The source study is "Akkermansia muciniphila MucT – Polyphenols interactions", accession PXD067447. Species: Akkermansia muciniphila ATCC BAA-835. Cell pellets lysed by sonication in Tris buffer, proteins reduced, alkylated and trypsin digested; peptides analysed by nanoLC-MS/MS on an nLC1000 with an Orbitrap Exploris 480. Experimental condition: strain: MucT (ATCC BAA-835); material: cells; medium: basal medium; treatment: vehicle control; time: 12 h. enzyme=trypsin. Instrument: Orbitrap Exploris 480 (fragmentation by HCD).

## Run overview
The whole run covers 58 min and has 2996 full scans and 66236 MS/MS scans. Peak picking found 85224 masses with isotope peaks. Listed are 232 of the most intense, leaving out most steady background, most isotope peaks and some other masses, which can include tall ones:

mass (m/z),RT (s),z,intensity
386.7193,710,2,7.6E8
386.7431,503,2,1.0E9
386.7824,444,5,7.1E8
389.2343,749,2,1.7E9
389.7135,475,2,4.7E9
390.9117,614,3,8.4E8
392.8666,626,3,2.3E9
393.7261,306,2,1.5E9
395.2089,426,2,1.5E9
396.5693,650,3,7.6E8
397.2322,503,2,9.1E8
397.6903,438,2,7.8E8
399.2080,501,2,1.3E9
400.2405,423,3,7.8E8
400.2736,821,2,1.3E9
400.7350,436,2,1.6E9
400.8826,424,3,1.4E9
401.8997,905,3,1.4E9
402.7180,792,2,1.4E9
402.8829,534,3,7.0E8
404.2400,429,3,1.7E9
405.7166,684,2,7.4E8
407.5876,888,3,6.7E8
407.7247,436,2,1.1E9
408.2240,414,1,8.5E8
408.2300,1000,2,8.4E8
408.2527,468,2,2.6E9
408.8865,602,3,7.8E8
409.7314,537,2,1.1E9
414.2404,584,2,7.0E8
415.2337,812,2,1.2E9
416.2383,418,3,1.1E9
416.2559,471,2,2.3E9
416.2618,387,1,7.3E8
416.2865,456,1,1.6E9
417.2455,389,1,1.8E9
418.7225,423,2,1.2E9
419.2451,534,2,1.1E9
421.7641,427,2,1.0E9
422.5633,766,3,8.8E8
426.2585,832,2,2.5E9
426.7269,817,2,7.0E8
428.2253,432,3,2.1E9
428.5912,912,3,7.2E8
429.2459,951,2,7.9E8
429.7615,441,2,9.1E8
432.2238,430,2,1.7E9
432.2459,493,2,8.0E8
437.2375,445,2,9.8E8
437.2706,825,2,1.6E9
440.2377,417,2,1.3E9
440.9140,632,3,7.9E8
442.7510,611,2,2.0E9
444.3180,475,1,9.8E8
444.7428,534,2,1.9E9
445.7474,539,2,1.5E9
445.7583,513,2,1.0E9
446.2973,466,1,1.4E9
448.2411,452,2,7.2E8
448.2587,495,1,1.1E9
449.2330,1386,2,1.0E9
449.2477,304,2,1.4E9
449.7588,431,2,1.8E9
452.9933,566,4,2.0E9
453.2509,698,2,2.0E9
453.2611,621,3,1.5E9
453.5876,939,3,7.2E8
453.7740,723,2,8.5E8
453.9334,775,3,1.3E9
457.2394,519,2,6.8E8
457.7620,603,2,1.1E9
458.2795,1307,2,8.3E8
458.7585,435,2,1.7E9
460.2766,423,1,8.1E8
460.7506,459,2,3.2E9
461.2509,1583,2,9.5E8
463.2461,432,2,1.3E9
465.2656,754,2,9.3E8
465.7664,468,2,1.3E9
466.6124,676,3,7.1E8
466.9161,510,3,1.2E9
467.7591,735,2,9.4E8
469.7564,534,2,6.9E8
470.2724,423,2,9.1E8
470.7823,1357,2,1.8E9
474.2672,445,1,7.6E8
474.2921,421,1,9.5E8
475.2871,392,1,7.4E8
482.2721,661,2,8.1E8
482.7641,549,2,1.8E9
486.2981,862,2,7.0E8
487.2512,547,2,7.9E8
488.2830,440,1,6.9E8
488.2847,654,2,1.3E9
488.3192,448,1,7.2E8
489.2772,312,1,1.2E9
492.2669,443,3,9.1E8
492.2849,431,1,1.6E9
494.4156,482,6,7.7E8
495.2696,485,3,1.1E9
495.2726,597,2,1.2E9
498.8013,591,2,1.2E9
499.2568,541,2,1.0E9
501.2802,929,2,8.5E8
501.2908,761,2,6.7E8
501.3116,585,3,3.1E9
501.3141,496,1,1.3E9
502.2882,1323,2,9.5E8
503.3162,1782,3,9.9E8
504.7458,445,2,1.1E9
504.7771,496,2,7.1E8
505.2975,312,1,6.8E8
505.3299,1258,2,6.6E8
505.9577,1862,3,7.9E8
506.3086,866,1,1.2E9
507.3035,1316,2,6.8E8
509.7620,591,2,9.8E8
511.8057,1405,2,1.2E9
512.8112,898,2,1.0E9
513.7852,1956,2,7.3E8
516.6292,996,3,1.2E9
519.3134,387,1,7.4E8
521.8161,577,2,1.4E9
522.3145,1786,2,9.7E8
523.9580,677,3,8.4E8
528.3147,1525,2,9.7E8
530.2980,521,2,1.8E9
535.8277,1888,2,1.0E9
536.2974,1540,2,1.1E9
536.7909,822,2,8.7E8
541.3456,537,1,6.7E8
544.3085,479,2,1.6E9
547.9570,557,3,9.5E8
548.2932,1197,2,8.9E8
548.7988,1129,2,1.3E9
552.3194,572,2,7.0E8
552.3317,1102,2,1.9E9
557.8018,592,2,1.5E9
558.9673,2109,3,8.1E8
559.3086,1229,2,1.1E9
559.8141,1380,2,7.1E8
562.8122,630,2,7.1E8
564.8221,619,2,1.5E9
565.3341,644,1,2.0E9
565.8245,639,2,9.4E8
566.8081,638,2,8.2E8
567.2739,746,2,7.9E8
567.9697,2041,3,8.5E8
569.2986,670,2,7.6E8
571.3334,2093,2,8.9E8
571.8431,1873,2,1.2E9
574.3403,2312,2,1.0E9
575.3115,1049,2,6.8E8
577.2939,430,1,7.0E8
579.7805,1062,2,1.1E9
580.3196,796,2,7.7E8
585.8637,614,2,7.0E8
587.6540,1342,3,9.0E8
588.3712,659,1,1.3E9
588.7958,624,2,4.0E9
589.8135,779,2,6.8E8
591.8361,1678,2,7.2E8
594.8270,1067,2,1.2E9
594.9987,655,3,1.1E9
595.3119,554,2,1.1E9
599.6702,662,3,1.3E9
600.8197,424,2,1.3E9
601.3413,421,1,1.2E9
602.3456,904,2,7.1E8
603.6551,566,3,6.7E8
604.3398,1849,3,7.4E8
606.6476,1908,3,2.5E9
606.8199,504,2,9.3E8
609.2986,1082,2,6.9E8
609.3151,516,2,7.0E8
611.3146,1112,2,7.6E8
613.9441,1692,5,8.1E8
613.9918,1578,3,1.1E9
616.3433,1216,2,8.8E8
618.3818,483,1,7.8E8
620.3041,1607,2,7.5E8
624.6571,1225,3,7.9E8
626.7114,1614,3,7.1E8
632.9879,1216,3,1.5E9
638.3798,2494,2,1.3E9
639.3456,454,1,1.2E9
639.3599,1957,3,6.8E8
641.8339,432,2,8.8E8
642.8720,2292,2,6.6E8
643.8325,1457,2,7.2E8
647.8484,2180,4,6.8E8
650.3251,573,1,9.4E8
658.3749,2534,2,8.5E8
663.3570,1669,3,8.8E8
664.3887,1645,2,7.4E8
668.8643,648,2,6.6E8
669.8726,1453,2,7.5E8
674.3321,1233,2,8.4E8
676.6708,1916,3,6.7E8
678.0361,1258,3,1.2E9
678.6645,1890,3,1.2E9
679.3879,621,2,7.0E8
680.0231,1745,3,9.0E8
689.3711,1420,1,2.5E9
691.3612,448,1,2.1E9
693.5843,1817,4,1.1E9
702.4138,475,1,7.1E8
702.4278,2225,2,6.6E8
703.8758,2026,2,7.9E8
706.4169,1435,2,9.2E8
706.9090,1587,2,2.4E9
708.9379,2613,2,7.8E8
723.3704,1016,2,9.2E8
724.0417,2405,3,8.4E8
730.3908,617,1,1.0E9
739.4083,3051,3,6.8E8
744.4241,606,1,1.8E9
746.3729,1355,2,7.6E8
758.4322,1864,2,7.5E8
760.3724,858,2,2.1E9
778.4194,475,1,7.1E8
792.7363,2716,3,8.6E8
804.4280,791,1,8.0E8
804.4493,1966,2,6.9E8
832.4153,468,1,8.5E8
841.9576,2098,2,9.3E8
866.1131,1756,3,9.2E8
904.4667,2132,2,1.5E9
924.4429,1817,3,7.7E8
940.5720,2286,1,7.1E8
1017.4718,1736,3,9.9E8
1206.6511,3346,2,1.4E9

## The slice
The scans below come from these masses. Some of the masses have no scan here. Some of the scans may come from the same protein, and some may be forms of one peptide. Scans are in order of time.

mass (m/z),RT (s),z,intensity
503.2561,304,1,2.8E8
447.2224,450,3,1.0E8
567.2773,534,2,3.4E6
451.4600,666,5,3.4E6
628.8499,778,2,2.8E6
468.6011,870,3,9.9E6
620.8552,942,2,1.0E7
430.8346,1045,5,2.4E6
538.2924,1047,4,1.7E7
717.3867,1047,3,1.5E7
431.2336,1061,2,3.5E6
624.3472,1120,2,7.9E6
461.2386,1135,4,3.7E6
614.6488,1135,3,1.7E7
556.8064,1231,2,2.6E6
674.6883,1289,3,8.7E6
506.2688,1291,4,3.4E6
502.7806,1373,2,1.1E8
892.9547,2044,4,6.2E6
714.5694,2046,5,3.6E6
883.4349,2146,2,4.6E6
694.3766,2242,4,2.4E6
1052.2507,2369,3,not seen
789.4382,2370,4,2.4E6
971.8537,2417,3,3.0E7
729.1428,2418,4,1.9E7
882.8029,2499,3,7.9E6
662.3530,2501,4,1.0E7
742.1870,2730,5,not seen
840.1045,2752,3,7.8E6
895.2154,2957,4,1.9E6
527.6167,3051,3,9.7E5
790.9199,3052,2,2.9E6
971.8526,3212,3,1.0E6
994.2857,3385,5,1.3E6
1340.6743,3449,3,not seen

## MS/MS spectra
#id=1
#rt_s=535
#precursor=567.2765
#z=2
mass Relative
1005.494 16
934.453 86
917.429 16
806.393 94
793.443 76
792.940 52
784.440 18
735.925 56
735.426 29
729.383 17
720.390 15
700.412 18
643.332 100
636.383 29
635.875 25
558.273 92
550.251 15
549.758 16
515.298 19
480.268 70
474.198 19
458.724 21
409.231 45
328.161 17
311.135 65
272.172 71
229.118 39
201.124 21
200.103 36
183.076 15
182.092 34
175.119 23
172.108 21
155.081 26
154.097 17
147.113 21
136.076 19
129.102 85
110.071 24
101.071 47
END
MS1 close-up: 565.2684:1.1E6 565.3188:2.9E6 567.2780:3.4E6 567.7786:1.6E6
Peaks accounted for:
mz,ion
175.119,y1
272.172,y2
409.231,y3
480.268,y4
643.332,y5
806.393,y6
934.453,y7
1005.494,y8
200.103,b2
328.161,b3
917.429,y7-NH3
182.092,b2-H2O
183.076,b2-NH3
311.135,b3-NH3
474.198,b4-NH3
101.071,a1
172.108,a2
558.273,parent-H2O 2+
110.071,immonium H
136.076,immonium Y
Match: QAQYYAHPR, confident, 99%
Source protein: Uracil-DNA glycosylase superfamily (Amuc_0613, B2UPH3)

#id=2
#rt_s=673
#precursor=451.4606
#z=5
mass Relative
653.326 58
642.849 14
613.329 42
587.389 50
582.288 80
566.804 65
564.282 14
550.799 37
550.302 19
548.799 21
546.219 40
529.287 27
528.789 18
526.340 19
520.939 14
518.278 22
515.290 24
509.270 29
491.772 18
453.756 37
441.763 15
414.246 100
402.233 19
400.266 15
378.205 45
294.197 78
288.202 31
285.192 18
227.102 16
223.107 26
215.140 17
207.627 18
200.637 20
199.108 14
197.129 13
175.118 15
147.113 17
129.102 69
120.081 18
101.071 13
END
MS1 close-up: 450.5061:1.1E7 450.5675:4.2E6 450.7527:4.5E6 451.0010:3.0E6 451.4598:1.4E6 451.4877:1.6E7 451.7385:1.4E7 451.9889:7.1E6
Peaks accounted for: none
Match: unassigned

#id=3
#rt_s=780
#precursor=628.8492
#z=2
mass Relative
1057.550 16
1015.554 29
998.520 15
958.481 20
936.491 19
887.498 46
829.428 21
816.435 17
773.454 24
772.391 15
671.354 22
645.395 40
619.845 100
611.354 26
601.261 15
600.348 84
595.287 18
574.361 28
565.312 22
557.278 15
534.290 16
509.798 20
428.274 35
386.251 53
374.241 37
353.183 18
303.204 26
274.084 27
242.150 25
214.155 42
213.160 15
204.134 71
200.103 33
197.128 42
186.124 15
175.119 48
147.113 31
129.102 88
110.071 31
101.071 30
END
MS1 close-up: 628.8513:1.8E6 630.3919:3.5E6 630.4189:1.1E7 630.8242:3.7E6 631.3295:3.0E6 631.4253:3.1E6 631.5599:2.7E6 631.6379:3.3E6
Peaks accounted for:
mz,ion
147.113,y1
204.134,y2
303.204,y3
374.241,y4
574.361,y6
645.395,y7
773.454,y8
887.498,y9
1015.554,y10
242.150,b2
129.102,y1-H2O
186.124,y2-H2O
998.520,y10-NH3
353.183,b3-NH3
595.287,b5-NH3
936.491,b9-H2O
101.071,a1
214.155,a2
619.845,parent-H2O 2+
200.103,QA internal
Match: QLQNQATVAVGK, fairly confident, 90%
Source protein: Type III restriction protein res subunit (Amuc_1677, B2UM51)

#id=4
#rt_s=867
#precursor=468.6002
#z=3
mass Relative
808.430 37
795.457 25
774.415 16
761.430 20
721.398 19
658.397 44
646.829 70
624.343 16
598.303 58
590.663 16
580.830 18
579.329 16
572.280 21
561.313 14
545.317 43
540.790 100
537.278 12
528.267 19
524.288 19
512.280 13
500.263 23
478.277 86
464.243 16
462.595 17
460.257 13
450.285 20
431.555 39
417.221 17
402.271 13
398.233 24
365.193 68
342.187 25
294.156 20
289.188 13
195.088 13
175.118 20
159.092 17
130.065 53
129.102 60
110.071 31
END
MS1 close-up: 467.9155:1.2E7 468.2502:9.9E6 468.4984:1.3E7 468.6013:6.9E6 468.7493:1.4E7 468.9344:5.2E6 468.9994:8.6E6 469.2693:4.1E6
Peaks accounted for:
mz,ion
175.118,y1
524.288,y10 2+
580.830,y11 2+
761.430,b7
342.187,y7-NH3 2+
500.263,b10-NH3 2+
462.595,parent-H2O 3+
Match: SRILFSGPSAGRR, tentative, 45% / SRLLFSGPSAGRR, tentative, 45%
The I/L forms fit the peaks equally well.
Source protein: exo-alpha-sialidase (Amuc_0625, B2UPI5)
Likely co-fragmented peptide: HGVALTPDGPMHIKNQR, charge 4, m/z 468.50; its peaks: b2 195.088, b3 294.156, b4 365.193, y3 417.221, b5 478.277, y4 545.317, b6 579.329, y5 658.397, y6 795.457

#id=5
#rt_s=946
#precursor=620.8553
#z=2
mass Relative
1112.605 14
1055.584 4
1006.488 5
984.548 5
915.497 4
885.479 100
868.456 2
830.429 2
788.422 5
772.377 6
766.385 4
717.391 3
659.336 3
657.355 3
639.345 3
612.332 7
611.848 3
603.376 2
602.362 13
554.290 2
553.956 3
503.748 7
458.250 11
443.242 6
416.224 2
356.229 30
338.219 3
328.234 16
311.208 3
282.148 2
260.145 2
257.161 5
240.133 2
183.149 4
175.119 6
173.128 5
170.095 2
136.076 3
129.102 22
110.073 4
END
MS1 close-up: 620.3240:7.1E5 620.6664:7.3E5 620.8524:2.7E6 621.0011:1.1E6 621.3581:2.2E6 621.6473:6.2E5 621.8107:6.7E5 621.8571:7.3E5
Peaks accounted for:
mz,ion
175.119,y1
602.362,y6
717.391,y7
788.422,y8
885.479,y9
443.242,y9 2+
984.548,y10
1055.584,y11
1112.605,y12
257.161,b3
356.229,b4
639.345,b7
868.456,y9-NH3
240.133,b3-NH3
338.219,b4-H2O
328.234,a4
611.848,parent-H2O 2+
Match: KGAVPADAGSLVR, confident, 99%
Source protein: Chloride channel core (Amuc_0367, B2UN00)

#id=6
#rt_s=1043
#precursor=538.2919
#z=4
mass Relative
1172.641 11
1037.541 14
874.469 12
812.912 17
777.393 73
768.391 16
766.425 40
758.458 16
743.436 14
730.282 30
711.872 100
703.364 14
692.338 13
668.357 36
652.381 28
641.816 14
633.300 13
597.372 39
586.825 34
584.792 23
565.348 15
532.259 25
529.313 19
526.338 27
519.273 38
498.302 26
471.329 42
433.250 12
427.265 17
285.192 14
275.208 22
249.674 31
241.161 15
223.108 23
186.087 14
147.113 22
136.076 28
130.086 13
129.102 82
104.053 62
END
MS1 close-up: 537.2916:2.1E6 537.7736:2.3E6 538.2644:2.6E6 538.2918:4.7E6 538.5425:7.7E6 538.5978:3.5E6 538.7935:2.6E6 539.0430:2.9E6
Peaks accounted for:
mz,ion
147.113,y1
275.208,y2
471.329,y4
758.458,y6
529.313,y9 2+
1172.641,y10
586.825,y10 2+
668.357,y11 2+
711.872,y12 2+
777.393,y13 2+
812.912,y14 2+
427.265,b4
526.338,b5
597.372,b6
129.102,y1-H2O
130.086,y1-NH3
703.364,y12-NH3 2+
768.391,y13-H2O 2+
186.087,GQ internal
104.053,immonium M
136.076,immonium Y
Match: IKGQVAMSYDNGKTWPVKK, confident, 99%
Source protein: exo-alpha-sialidase (Amuc_0625, B2UPI5)
Likely co-fragmented peptide: QTTNMGDVNSYVRK, charge 3, m/z 538.26; its peaks: y4 565.348, y5 652.381, y6 766.425, y9 1037.541

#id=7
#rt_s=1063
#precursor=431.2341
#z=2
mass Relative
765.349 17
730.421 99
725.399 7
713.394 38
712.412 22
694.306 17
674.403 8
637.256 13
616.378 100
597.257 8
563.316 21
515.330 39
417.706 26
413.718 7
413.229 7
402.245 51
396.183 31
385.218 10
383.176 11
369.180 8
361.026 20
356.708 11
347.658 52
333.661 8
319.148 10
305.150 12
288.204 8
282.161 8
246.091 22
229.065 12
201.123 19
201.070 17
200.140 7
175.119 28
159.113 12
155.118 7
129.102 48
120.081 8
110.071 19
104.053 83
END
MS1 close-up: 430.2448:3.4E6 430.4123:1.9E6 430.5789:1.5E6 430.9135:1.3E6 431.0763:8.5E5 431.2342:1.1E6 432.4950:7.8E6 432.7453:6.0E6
Peaks accounted for:
mz,ion
175.119,y1
288.204,y2
402.245,y3
515.330,y4
616.378,y5
730.421,y6
246.091,b2
385.218,y3-NH3
712.412,y6-H2O
713.394,y6-NH3
356.708,y6-H2O 2+
229.065,b2-NH3
319.148,a3
104.053,immonium M
Match: MNTINIR, confident, 99%
Source protein: Type III restriction protein res subunit (Amuc_1677, B2UM51)

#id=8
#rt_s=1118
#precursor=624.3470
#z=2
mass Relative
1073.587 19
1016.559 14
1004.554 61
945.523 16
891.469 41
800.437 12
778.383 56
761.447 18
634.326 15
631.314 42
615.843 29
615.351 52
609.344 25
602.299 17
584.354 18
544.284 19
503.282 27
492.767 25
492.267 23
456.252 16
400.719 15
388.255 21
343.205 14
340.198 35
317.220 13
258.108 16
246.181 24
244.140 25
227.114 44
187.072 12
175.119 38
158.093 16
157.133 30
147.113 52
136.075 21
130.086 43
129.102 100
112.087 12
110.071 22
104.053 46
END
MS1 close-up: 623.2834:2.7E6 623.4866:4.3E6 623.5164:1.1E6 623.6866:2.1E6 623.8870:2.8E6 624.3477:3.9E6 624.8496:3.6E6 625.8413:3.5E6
Peaks accounted for:
mz,ion
175.119,y1
544.284,y6
631.314,y7
778.383,y8
891.469,y9
1004.554,y10
244.140,b2
945.523,b9
1016.559,b10
1073.587,b11
158.093,y1-NH3
227.114,b2-NH3
340.198,b3-NH3
112.087,immonium R-NH3
Match: SRILFSGPSAGR, tentative, 50% / SRLLFSGPSAGR, tentative, 50%
The I/L forms fit the peaks equally well.
Source protein: exo-alpha-sialidase (Amuc_0625, B2UPI5)

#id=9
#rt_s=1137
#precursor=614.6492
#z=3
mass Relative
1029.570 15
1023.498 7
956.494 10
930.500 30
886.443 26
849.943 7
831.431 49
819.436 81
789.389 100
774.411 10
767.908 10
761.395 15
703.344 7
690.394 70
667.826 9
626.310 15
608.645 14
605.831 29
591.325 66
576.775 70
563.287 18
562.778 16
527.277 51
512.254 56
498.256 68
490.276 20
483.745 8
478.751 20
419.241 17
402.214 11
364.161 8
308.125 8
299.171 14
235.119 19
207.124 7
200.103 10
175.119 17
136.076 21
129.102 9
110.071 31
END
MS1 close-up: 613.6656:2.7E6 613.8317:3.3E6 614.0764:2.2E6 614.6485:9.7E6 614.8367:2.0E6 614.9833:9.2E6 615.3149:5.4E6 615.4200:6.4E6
Peaks accounted for:
mz,ion
175.119,y1
419.241,y3
490.276,y4
591.325,y5
690.394,y6
819.436,y7
956.494,y8
478.751,y8 2+
527.277,y9 2+
767.908,y13 2+
308.125,b3
789.389,b7
886.443,b8
1023.498,b9
512.254,b9 2+
576.775,b10 2+
626.310,b11 2+
402.214,y3-NH3
667.826,b12-H2O 2+
703.344,b13-H2O 2+
761.395,a7
608.645,parent-H2O 3+
207.124,PH-CO internal
235.119,PH internal
364.161,EPH internal
110.071,immonium H
136.076,immonium Y
Match: SGYVRPEPHEVTAPFR, confident, 99%
Source protein: Beta-lactamase domain protein (Amuc_0878, B2UQH6)

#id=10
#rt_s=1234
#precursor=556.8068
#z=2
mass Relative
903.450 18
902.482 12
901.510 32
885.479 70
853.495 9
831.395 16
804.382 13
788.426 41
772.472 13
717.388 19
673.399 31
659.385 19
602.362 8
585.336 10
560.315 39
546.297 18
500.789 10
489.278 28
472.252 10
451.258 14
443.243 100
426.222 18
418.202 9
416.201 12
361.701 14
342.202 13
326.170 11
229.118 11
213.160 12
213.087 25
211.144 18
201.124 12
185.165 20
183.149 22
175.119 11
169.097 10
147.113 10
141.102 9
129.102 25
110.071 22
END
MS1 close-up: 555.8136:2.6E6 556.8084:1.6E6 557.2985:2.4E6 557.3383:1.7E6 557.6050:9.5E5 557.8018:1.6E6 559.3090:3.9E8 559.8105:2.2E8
Compared with scan 5, this peptide measures about 128.10 Da lighter. Recurring here: that scan's y1, y6, y7, y8, y9 and y9 2+.
Peaks accounted for:
mz,ion
175.119,y1
602.362,y6
717.388,y7
788.426,y8
885.479,y9
443.243,y9 2+
585.336,y6-NH3
Match: GAVPADAGSLVR, fairly confident, 90%
Source protein: Chloride channel core (Amuc_0367, B2UN00)

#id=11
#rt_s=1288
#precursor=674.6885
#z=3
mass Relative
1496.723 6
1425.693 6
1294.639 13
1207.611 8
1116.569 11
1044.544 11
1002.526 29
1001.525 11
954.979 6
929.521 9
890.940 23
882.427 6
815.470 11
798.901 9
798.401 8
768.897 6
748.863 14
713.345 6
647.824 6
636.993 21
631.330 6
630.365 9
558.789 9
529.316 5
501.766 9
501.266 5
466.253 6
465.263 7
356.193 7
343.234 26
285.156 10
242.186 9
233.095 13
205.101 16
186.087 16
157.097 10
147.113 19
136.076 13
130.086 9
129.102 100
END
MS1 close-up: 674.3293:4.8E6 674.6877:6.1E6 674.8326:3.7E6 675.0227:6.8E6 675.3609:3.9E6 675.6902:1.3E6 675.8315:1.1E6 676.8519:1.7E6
Relative to scan 6, the neutral mass is about 128.09 Da lighter. Shared peaks include that scan's y1. Moved by the same mass, divided by the ion's charge: that scan's y4 to 343.234 (y3 here), y6 to 630.365 (y5 here), y9 2+ to 465.263 (y8 2+ here), y10 to 1044.544 (y9 here), y12 2+ to 647.824 (y11 2+ here).
Peaks accounted for:
mz,ion
147.113,y1
343.234,y3
529.316,y4
630.365,y5
815.470,y7
929.521,y8
465.263,y8 2+
1044.544,y9
1207.611,y10
1294.639,y11
647.824,y11 2+
1425.693,y12
713.345,y12 2+
1496.723,y13
748.863,y13 2+
798.401,y14 2+
890.940,y16 2+
954.979,y17 2+
636.993,y17 3+
242.186,b2
129.102,y1-H2O
130.086,y1-NH3
882.427,y16-NH3 2+
356.193,b7-NH3 2+
186.087,GQ internal
285.156,GQV internal
136.076,immonium Y
798.901,y14 2+ isotope
Match: IKGQVAMSYDNGKTWPVK, confident, 99%
Source protein: exo-alpha-sialidase (Amuc_0625, B2UPI5)

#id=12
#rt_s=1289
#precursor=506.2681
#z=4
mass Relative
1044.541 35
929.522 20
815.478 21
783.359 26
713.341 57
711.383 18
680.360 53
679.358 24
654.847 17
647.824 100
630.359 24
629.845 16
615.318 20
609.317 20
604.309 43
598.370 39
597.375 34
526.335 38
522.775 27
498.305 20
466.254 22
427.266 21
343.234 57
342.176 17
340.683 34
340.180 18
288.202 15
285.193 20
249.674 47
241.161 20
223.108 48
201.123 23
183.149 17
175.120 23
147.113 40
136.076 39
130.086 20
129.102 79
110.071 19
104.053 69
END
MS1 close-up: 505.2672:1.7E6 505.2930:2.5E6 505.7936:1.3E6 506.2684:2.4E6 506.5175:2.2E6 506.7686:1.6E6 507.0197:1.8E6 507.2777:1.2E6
The same neutral mass as scan 11, at another charge and at about the same time. The peaks in common include scan 11's y1, y3, y5, y7, y8, y9, y11 2+ and y12 2+.
Peaks accounted for:
mz,ion
147.113,y1
343.234,y3
630.359,y5
815.478,y7
929.522,y8
1044.541,y9
522.775,y9 2+
604.309,y10 2+
647.824,y11 2+
713.341,y12 2+
427.266,b4
526.335,b5
597.375,b6
129.102,y1-H2O
130.086,y1-NH3
711.383,b7-NH3
104.053,immonium M
136.076,immonium Y
Match: IKGQVAMSYDNGKTWPVK, confident, 99%
Source protein: exo-alpha-sialidase (Amuc_0625, B2UPI5)

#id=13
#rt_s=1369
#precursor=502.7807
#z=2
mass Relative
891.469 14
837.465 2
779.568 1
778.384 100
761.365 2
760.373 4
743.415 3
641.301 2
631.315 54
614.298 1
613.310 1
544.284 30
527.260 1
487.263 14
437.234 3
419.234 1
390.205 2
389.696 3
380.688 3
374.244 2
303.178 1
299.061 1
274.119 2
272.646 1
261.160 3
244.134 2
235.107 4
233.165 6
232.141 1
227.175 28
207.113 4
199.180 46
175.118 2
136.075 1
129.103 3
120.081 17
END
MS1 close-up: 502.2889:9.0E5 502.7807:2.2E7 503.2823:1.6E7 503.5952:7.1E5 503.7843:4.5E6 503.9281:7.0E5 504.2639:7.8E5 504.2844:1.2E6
Peaks accounted for:
mz,ion
175.118,y1
232.141,y2
303.178,y3
390.205,y4
487.263,y5
244.134,y5 2+
544.284,y6
272.646,y6 2+
631.315,y7
778.384,y8
389.696,y8 2+
891.469,y9
227.175,b2
374.244,b3
527.260,y6-NH3
613.310,y7-H2O
760.373,y8-H2O
761.365,y8-NH3
380.688,y8-H2O 2+
437.234,y9-H2O 2+
199.180,a2
207.113,FS-CO internal
233.165,LF-CO internal
235.107,FS internal
261.160,LF internal
120.081,immonium F
Match: ILFSGPSAGR, tentative, 50% / LLFSGPSAGR, tentative, 50%
The I/L forms fit the peaks equally well.
Source protein: exo-alpha-sialidase (Amuc_0625, B2UPI5)

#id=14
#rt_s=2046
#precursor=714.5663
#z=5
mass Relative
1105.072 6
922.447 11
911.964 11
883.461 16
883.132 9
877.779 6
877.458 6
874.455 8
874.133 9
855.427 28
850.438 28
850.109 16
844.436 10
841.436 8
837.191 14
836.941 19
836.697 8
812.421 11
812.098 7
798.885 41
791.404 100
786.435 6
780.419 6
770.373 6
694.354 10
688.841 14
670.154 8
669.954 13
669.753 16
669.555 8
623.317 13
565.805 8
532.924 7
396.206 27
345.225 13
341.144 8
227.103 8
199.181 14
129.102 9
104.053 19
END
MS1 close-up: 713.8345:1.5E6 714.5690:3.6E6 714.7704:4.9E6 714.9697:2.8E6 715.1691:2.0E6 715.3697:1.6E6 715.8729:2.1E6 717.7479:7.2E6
Peaks accounted for:
mz,ion
345.225,y3
623.317,y5
694.354,y6
791.404,y7
396.206,y7 2+
922.447,y8
565.805,b10 2+
688.841,b12 2+
770.373,b13 2+
798.885,b14 2+
532.924,b14 3+
855.427,b15 2+
911.964,b16 2+
812.098,b22 3+
850.109,b23 3+
883.132,b24 3+
227.103,PE internal
341.144,PEN internal
104.053,immonium M
850.438,b23 3+ isotope
883.461,b24 3+ isotope
Match: RAVLTHLSHDMDYGILSGKLPENVMPAYDGLR, fairly confident, 90%
Source protein: Beta-lactamase domain protein (Amuc_0878, B2UQH6)

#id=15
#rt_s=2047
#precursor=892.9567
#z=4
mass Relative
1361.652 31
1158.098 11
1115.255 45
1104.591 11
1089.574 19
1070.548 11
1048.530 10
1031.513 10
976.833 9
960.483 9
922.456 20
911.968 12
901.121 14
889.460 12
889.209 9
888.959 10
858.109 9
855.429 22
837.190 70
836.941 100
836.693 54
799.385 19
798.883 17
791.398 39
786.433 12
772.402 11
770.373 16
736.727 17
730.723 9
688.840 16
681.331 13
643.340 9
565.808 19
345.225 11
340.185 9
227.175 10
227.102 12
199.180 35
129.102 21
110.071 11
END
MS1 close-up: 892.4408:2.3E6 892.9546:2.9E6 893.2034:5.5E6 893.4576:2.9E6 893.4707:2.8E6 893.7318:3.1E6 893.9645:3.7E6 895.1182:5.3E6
Same neutral mass as scan 14, at another charge and at about the same time. The peaks in common include that scan's b10 2+, b12 2+, b13 2+, b14 2+, b15 2+, b16 2+, y3 and y7.
Peaks accounted for:
mz,ion
345.225,y3
791.398,y7
1361.652,y12
681.331,y12 2+
565.808,b10 2+
688.840,b12 2+
770.373,b13 2+
798.883,b14 2+
855.429,b15 2+
911.968,b16 2+
1104.591,b20 2+
736.727,b20 3+
340.185,LPE internal
110.071,immonium H
799.385,b14 2+ isotope
Match: RAVLTHLSHDMDYGILSGKLPENVMPAYDGLR, fairly confident, 90%
Source protein: Beta-lactamase domain protein (Amuc_0878, B2UQH6)

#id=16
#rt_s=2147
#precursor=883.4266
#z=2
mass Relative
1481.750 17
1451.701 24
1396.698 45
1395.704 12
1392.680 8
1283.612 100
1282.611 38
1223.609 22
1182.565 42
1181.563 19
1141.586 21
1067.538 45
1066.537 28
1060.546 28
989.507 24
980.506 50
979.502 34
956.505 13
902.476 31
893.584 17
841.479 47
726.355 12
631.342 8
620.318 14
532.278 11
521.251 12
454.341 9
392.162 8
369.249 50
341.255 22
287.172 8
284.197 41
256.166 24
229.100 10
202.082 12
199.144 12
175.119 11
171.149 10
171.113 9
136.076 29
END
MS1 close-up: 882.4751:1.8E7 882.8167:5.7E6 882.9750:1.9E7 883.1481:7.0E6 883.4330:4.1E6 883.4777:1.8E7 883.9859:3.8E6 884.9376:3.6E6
Peaks accounted for:
mz,ion
175.119,y1
902.476,y8
989.507,y9
1060.546,y10
1223.609,y11
1451.701,y13
726.355,y13 2+
202.082,b3
136.076,immonium Y
Match: SGGLPMYASPMTVDALR, fairly confident, 90%
Source protein: Beta-lactamase domain protein (Amuc_0878, B2UQH6)

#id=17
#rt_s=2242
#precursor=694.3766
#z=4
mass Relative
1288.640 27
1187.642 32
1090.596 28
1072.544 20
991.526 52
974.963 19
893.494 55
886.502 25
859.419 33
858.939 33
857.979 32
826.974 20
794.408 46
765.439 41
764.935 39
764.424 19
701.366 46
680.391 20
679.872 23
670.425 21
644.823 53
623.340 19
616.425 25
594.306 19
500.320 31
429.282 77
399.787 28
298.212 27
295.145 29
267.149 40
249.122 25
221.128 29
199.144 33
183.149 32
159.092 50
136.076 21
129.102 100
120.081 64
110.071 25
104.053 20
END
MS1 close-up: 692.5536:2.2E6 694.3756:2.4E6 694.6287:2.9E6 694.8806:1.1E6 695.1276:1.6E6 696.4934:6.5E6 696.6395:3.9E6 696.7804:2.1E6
Peaks accounted for:
mz,ion
429.282,y4
500.320,y5
670.425,y7
886.502,y9
594.306,y12 2+
1288.640,y13
644.823,y13 2+
701.366,y14 2+
794.408,y15 2+
858.939,y16 2+
974.963,y18 2+
616.425,b5
129.102,y1-H2O
104.053,immonium M
120.081,immonium F
159.092,immonium W
Match: KLKFVPITMEWLTDGEDTGLAPGKK, confident, 99%
Source protein: exo-alpha-sialidase (Amuc_0625, B2UPI5)

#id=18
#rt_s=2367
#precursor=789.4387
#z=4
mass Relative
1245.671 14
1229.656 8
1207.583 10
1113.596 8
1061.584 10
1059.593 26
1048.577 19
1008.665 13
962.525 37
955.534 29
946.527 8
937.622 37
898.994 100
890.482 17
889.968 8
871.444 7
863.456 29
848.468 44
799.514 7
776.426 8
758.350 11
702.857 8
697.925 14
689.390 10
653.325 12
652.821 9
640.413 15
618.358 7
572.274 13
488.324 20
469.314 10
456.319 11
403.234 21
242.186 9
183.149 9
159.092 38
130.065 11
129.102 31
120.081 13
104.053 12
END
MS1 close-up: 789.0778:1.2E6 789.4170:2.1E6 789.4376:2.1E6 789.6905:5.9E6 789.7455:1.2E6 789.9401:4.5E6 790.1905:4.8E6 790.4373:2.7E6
Peaks accounted for:
mz,ion
456.319,y4
937.622,y9
469.314,y9 2+
1008.665,y10
640.413,y13 2+
697.925,y14 2+
848.468,y17 2+
898.994,y18 2+
955.534,y19 2+
1048.577,y20 2+
242.186,b2
488.324,b4
799.514,b7
1059.593,b9
1245.671,b10
129.102,y1-H2O
890.482,y18-NH3 2+
946.527,y19-H2O 2+
572.274,PITME internal
104.053,immonium M
120.081,immonium F
159.092,immonium W
Match: LKFVPITMEWLTDGEDTGLAPGKKAPVLK, fairly confident, 90%
Source protein: exo-alpha-sialidase (Amuc_0625, B2UPI5)

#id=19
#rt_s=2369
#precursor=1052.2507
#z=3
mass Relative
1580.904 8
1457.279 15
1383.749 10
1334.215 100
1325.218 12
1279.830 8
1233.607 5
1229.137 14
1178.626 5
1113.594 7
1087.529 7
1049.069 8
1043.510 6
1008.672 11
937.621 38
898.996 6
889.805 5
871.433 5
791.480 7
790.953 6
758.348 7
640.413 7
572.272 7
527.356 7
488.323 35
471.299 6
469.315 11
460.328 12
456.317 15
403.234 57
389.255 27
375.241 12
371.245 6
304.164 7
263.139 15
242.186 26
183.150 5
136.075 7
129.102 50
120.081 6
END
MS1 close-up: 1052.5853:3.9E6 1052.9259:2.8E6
Same neutral mass as scan 18, in a different charge state and at about the same time. Recurring here: scan 18's b2, b4, y4, y9, y9 2+, y10, y13 2+ and y18 2+.
Peaks accounted for:
mz,ion
456.317,y4
527.356,y5
937.621,y9
469.315,y9 2+
1008.672,y10
1279.830,y13
640.413,y13 2+
1580.904,y16
790.953,y16 2+
898.996,y18 2+
1178.626,y22 2+
1229.137,y23 2+
1334.215,y25 2+
1383.749,y26 2+
1457.279,y27 2+
242.186,b2
389.255,b3
488.323,b4
129.102,y1-H2O
1325.218,y25-H2O 2+
371.245,b3-H2O
471.299,b4-NH3
460.328,a4
375.241,KFV internal
120.081,immonium F
Match: LKFVPITMEWLTDGEDTGLAPGKKAPVLK, fairly confident, 90%
Source protein: exo-alpha-sialidase (Amuc_0625, B2UPI5)

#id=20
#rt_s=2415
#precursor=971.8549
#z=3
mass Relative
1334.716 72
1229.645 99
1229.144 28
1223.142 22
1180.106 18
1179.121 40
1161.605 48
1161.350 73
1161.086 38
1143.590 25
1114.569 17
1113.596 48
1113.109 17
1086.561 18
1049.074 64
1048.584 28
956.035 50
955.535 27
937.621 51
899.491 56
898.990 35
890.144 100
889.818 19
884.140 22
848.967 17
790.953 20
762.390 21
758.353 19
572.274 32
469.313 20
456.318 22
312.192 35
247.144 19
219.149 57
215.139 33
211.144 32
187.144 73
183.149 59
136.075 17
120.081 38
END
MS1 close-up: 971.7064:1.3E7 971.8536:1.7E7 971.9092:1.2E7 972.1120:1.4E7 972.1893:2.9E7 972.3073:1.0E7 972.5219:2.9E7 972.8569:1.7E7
Compared with scan 18, the neutral mass is about 241.18 Da lighter. Recurring here: scan 18's y4, y9, y9 2+, y18 2+, y19 2+ and y20 2+. Shifted by that mass: scan 18's b4 to 247.144 (b2 here).
Peaks accounted for:
mz,ion
456.318,y4
937.621,y9
469.313,y9 2+
790.953,y16 2+
898.990,y18 2+
955.535,y19 2+
1048.584,y20 2+
1113.109,y21 2+
1229.144,y23 2+
247.144,b2
219.149,a2
312.192,PIT internal
572.274,PITME internal
758.353,PITMEW internal
120.081,immonium F
899.491,y18 2+ isotope
956.035,y19 2+ isotope
Match: FVPITMEWLTDGEDTGLAPGKKAPVLK, fairly confident, 90%
Source protein: exo-alpha-sialidase (Amuc_0625, B2UPI5)

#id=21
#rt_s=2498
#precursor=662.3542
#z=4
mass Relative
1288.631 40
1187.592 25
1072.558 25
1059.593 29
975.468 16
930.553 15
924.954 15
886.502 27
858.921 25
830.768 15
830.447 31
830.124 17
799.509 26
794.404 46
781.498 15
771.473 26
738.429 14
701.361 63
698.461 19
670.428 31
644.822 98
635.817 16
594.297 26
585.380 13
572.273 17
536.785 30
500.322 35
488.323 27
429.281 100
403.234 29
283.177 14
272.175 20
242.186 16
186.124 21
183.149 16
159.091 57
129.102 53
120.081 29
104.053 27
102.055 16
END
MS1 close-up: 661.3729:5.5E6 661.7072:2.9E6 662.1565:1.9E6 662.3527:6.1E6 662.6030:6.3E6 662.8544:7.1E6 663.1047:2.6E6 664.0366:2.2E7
Relative to scan 17, this peptide measures about 128.09 Da lighter. Shared peaks include scan 17's y7, y9, y12 2+, y13, y13 2+, y14 2+, y15 2+ and y16 2+.
Peaks accounted for:
mz,ion
429.281,y4
500.322,y5
670.428,y7
771.473,y8
886.502,y9
1072.558,y11
536.785,y11 2+
1187.592,y12
594.297,y12 2+
1288.631,y13
644.822,y13 2+
701.361,y14 2+
794.404,y15 2+
858.921,y16 2+
242.186,b2
488.323,b4
585.380,b5
698.461,b6
799.509,b7
930.553,b8
1059.593,b9
129.102,y1-H2O
635.817,y13-H2O 2+
186.124,b3-H2O 2+
781.498,b7-H2O
283.177,PGK internal
572.273,PITME internal
102.055,immonium E
104.053,immonium M
120.081,immonium F
159.091,immonium W
Match: LKFVPITMEWLTDGEDTGLAPGKK, confident, 99%
Source protein: exo-alpha-sialidase (Amuc_0625, B2UPI5)

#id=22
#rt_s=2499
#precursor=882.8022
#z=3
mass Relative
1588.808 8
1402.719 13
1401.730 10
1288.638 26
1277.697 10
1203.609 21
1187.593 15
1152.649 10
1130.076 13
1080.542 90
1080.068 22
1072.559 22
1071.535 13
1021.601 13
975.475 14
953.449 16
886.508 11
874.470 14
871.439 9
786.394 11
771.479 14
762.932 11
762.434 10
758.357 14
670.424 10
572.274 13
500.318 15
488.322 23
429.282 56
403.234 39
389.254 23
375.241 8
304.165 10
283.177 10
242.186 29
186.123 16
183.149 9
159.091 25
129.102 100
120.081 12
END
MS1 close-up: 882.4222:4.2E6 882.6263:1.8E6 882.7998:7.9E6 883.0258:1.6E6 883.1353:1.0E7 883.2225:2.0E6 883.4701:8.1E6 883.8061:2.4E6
Same neutral mass as scan 21, in a different charge state and at about the same time. The peaks in common include that scan's y4, y5, y7, y8, y9, y11, y12 and y13.
Peaks accounted for:
mz,ion
429.282,y4
500.318,y5
670.424,y7
771.479,y8
886.508,y9
1072.559,y11
1187.593,y12
1288.638,y13
1401.730,y14
242.186,b2
389.254,b3
488.322,b4
129.102,y1-H2O
1071.535,y20-NH3 2+
186.123,b3-H2O 2+
283.177,PGK internal
375.241,KFV internal
572.274,PITME internal
758.357,PITMEW internal
120.081,immonium F
159.091,immonium W
Match: LKFVPITMEWLTDGEDTGLAPGKK, confident, 99%
Source protein: exo-alpha-sialidase (Amuc_0625, B2UPI5)

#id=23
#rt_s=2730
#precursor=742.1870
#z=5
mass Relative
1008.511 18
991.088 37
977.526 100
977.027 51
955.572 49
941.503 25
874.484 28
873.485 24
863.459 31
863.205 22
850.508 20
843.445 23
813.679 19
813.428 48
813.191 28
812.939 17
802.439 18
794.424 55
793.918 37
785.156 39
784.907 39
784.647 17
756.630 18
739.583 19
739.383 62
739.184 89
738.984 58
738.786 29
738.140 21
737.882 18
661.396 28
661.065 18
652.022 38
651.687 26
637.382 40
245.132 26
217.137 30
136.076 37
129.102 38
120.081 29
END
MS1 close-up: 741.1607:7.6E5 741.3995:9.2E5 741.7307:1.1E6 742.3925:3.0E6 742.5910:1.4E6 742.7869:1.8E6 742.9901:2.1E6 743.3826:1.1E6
Peaks accounted for:
mz,ion
793.918,y13 2+
843.445,y14 2+
977.027,y17 2+
651.687,y17 3+
802.439,b8
873.485,b9
812.939,b16 2+
129.102,y1-H2O
1008.511,y8-NH3
784.907,y13-H2O 2+
120.081,immonium F
136.076,immonium Y
652.022,y17 3+ isotope
794.424,y13 2+ isotope
874.484,b9 isotope
977.526,y17 2+ isotope
Match: KLLGEGGFAYSSLAMVEPGIVGVLYEENQEHIKK isolated at M+1, tentative, 55%
Source protein: exo-alpha-sialidase (Amuc_0625, B2UPI5), if the peptide is right

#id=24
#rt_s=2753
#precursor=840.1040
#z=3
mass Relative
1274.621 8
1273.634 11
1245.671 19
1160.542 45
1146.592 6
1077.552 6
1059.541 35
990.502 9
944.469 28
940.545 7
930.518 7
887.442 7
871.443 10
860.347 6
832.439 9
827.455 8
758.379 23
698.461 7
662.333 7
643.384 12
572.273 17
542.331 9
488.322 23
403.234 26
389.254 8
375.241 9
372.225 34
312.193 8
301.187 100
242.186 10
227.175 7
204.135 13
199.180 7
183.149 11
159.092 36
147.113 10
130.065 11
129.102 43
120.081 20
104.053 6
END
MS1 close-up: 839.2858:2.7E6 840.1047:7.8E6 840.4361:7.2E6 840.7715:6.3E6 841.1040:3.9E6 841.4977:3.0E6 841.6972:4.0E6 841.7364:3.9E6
Relative to scan 22, this peptide measures about 128.09 Da lighter. Recurring here: that scan's b2, b3 and b4. Moved by the same mass: that scan's y4 to 301.187 (y3 here), y5 to 372.225 (y4 here), y7 to 542.331 (y6 here), y8 to 643.384 (y7 here), y11 to 944.469 (y10 here).
Peaks accounted for:
mz,ion
147.113,y1
204.135,y2
301.187,y3
372.225,y4
542.331,y6
643.384,y7
887.442,y9
944.469,y10
1160.542,y12
1273.634,y13
242.186,b2
389.254,b3
488.322,b4
698.461,b6
1245.671,b10
129.102,y1-H2O
312.193,PIT internal
375.241,KFV internal
572.273,PITME internal
104.053,immonium M
120.081,immonium F
159.092,immonium W
Match: LKFVPITMEWLTDGEDTGLAPGK, confident, 99%
Source protein: exo-alpha-sialidase (Amuc_0625, B2UPI5)
Likely co-fragmented peptide: ILLTEQEILLSTSSGTGLMEGAVR, charge 3, m/z 840.12; its peaks: b2 227.175, y6 662.333, b7 827.455, y8 832.439, y10 990.502

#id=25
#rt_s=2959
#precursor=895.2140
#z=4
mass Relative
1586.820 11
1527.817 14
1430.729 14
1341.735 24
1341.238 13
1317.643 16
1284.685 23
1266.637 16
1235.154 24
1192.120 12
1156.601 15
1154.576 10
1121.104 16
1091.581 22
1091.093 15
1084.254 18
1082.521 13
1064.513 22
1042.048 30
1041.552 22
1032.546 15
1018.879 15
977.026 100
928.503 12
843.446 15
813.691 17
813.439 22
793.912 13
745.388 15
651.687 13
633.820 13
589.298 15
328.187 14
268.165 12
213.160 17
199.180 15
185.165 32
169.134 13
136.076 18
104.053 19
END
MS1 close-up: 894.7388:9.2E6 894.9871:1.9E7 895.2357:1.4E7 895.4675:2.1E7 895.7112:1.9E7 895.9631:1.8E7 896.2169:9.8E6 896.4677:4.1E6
Peaks accounted for:
mz,ion
1154.576,y9
1317.643,y10
1430.729,y11
1586.820,y13
793.912,y13 2+
843.446,y14 2+
928.503,y16 2+
977.026,y17 2+
651.687,y17 3+
1041.552,y18 2+
1156.601,y20 2+
1192.120,y21 2+
745.388,b8
1082.521,b11
1266.637,b13
1032.546,y18-H2O 2+
1064.513,b11-H2O
199.180,a2
185.165,IV-CO internal
213.160,IV internal
268.165,PGI internal
104.053,immonium M
136.076,immonium Y
1042.048,y18 2+ isotope
Match: LLGEGGFAYSSLAMVEPGIVGVLYEENQEHIKK, fairly confident, 90%
Source protein: exo-alpha-sialidase (Amuc_0625, B2UPI5)

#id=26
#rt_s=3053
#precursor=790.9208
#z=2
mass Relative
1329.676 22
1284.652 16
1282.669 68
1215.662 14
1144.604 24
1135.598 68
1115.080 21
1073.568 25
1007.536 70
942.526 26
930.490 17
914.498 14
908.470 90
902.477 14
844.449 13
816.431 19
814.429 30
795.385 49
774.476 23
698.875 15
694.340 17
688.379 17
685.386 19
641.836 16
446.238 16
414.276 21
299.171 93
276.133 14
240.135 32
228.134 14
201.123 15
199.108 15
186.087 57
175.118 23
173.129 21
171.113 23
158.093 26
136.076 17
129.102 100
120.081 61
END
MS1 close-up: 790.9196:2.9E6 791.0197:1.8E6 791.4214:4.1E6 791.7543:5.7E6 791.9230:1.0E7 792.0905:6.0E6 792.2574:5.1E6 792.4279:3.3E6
Peaks accounted for:
mz,ion
175.118,y1
694.340,y5
795.385,y6
908.470,y7
1007.536,y8
1135.598,y9
1282.669,y10
641.836,y10 2+
186.087,b2
299.171,b3
446.238,b4
158.093,a2
228.134,QV internal
276.133,FQ internal
120.081,immonium F
Match: NALFQVITEMMKR, confident, 99%
Source protein: Chloride channel core (Amuc_0367, B2UN00)

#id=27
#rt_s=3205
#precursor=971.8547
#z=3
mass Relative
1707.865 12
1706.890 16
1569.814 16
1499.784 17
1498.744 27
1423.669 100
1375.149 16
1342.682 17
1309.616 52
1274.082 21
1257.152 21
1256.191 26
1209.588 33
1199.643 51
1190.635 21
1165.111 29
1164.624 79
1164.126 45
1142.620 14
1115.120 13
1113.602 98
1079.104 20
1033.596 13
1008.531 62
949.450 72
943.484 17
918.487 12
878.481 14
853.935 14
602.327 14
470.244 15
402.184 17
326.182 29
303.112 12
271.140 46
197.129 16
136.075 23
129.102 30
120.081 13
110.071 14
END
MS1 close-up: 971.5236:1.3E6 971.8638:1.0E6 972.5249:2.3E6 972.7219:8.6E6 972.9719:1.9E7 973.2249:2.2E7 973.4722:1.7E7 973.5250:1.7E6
Peaks accounted for:
mz,ion
602.327,y6
878.481,y8
1342.682,y12
1498.744,y14
1569.814,y15
853.935,y16 2+
1008.531,y19 2+
1113.602,y21 2+
1164.126,y22 2+
1199.643,y23 2+
1256.191,y24 2+
271.140,b3
402.184,b4
1190.635,y23-H2O 2+
129.102,a2
197.129,PV internal
303.112,GNM internal
110.071,immonium H
136.075,immonium Y
1164.624,y22 2+ isotope
Match: VGNMLATPLPVLHAGVETYAYLLEAGGR isolated at M+1, fairly confident, 90%
Source protein: Beta-lactamase domain protein (Amuc_0878, B2UQH6)

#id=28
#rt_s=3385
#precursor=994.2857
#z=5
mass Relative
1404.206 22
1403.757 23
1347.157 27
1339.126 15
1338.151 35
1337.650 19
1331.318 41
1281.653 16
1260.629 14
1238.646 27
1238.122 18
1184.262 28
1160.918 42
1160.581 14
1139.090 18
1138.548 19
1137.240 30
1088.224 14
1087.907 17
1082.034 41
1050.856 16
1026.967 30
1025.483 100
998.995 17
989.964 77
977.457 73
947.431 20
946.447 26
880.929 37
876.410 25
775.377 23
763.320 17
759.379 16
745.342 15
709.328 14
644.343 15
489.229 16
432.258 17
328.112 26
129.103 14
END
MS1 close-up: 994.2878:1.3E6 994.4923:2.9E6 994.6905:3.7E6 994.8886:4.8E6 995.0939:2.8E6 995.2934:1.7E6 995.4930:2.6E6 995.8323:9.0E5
Peaks accounted for: none
Match: no confident match

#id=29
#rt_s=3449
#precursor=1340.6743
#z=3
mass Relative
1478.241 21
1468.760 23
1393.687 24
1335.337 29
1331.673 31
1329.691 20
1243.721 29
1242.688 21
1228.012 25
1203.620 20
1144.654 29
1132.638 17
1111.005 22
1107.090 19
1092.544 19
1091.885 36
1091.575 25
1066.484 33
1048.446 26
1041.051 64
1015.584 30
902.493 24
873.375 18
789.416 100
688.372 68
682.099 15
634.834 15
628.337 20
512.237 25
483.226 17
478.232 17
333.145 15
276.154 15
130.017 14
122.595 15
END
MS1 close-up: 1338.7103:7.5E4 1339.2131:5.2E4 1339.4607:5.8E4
Peaks accounted for: none
Match: no peptide assigned

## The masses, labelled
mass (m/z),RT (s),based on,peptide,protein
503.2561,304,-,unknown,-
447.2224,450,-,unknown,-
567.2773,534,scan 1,QAQYYAHPR,Uracil-DNA glycosylase superfamily (B2UPH3)
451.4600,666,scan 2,unknown,-
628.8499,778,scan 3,QLQNQATVAVGK,Type III restriction protein res subunit (B2UM51)
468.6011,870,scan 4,SRILFSGPSAGRR (I or L uncertain),exo-alpha-sialidase (B2UPI5)
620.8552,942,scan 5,KGAVPADAGSLVR,Chloride channel core (B2UN00)
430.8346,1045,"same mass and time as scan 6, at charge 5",IKGQVAMSYDNGKTWPVKK,exo-alpha-sialidase (B2UPI5)
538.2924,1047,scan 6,IKGQVAMSYDNGKTWPVKK,exo-alpha-sialidase (B2UPI5)
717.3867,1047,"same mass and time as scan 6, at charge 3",IKGQVAMSYDNGKTWPVKK,exo-alpha-sialidase (B2UPI5)
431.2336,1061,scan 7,MNTINIR,Type III restriction protein res subunit (B2UM51)
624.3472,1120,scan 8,SRILFSGPSAGR (I or L uncertain),exo-alpha-sialidase (B2UPI5)
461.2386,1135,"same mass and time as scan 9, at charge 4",SGYVRPEPHEVTAPFR,Beta-lactamase domain protein (B2UQH6)
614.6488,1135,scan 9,SGYVRPEPHEVTAPFR,Beta-lactamase domain protein (B2UQH6)
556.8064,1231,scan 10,GAVPADAGSLVR,Chloride channel core (B2UN00)
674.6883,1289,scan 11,IKGQVAMSYDNGKTWPVK,exo-alpha-sialidase (B2UPI5)
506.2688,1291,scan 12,IKGQVAMSYDNGKTWPVK,exo-alpha-sialidase (B2UPI5)
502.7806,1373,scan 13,ILFSGPSAGR (I or L uncertain),exo-alpha-sialidase (B2UPI5)
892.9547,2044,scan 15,RAVLTHLSHDMDYGILSGKLPENVMPAYDGLR,Beta-lactamase domain protein (B2UQH6)
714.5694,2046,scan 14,RAVLTHLSHDMDYGILSGKLPENVMPAYDGLR,Beta-lactamase domain protein (B2UQH6)
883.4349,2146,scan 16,SGGLPMYASPMTVDALR,Beta-lactamase domain protein (B2UQH6)
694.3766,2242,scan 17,KLKFVPITMEWLTDGEDTGLAPGKK,exo-alpha-sialidase (B2UPI5)
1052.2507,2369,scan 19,LKFVPITMEWLTDGEDTGLAPGKKAPVLK,exo-alpha-sialidase (B2UPI5)
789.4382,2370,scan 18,LKFVPITMEWLTDGEDTGLAPGKKAPVLK,exo-alpha-sialidase (B2UPI5)
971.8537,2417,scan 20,FVPITMEWLTDGEDTGLAPGKKAPVLK,exo-alpha-sialidase (B2UPI5)
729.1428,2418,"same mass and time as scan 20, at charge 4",FVPITMEWLTDGEDTGLAPGKKAPVLK,exo-alpha-sialidase (B2UPI5)
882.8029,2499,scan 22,LKFVPITMEWLTDGEDTGLAPGKK,exo-alpha-sialidase (B2UPI5)
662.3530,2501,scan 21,LKFVPITMEWLTDGEDTGLAPGKK,exo-alpha-sialidase (B2UPI5)
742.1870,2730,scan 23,KLLGEGGFAYSSLAMVEPGIVGVLYEENQEHIKK isolated at M+1 (uncertain),"exo-alpha-sialidase (B2UPI5), if the peptide is right"
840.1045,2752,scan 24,LKFVPITMEWLTDGEDTGLAPGK,exo-alpha-sialidase (B2UPI5)
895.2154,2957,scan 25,LLGEGGFAYSSLAMVEPGIVGVLYEENQEHIKK,exo-alpha-sialidase (B2UPI5)
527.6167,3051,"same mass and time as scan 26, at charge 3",NALFQVITEMMKR,Chloride channel core (B2UN00)
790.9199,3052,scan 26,NALFQVITEMMKR,Chloride channel core (B2UN00)
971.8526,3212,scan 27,VGNMLATPLPVLHAGVETYAYLLEAGGR isolated at M+1,Beta-lactamase domain protein (B2UQH6)
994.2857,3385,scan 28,unknown,-
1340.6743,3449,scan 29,unknown,-

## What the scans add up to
- Scans 3 and 7: 2 peptides of Type III restriction protein res subunit (Amuc_1677, B2UM51). These scans cover residues 1-7 and 768-779 of its 1110 residues.
- Scans 4, 6, 8, 11, 12, 13, 17, 18, 19, 20, 21, 22, 24 and 25: 11 peptides of exo-alpha-sialidase (Amuc_0625, B2UPI5). These scans cover residues 326-419 of its 419 residues. Scan 23 may belong here too.
- Scans 5, 10 and 26: 3 peptides of Chloride channel core (Amuc_0367, B2UN00). These scans cover residues 519-531 and 575-587 of its 595 residues.
- Scans 9, 14, 15, 16 and 27: 4 peptides of Beta-lactamase domain protein (Amuc_0878, B2UQH6). These scans cover residues 98-114, 128-171 and 226-257 of its 261 residues.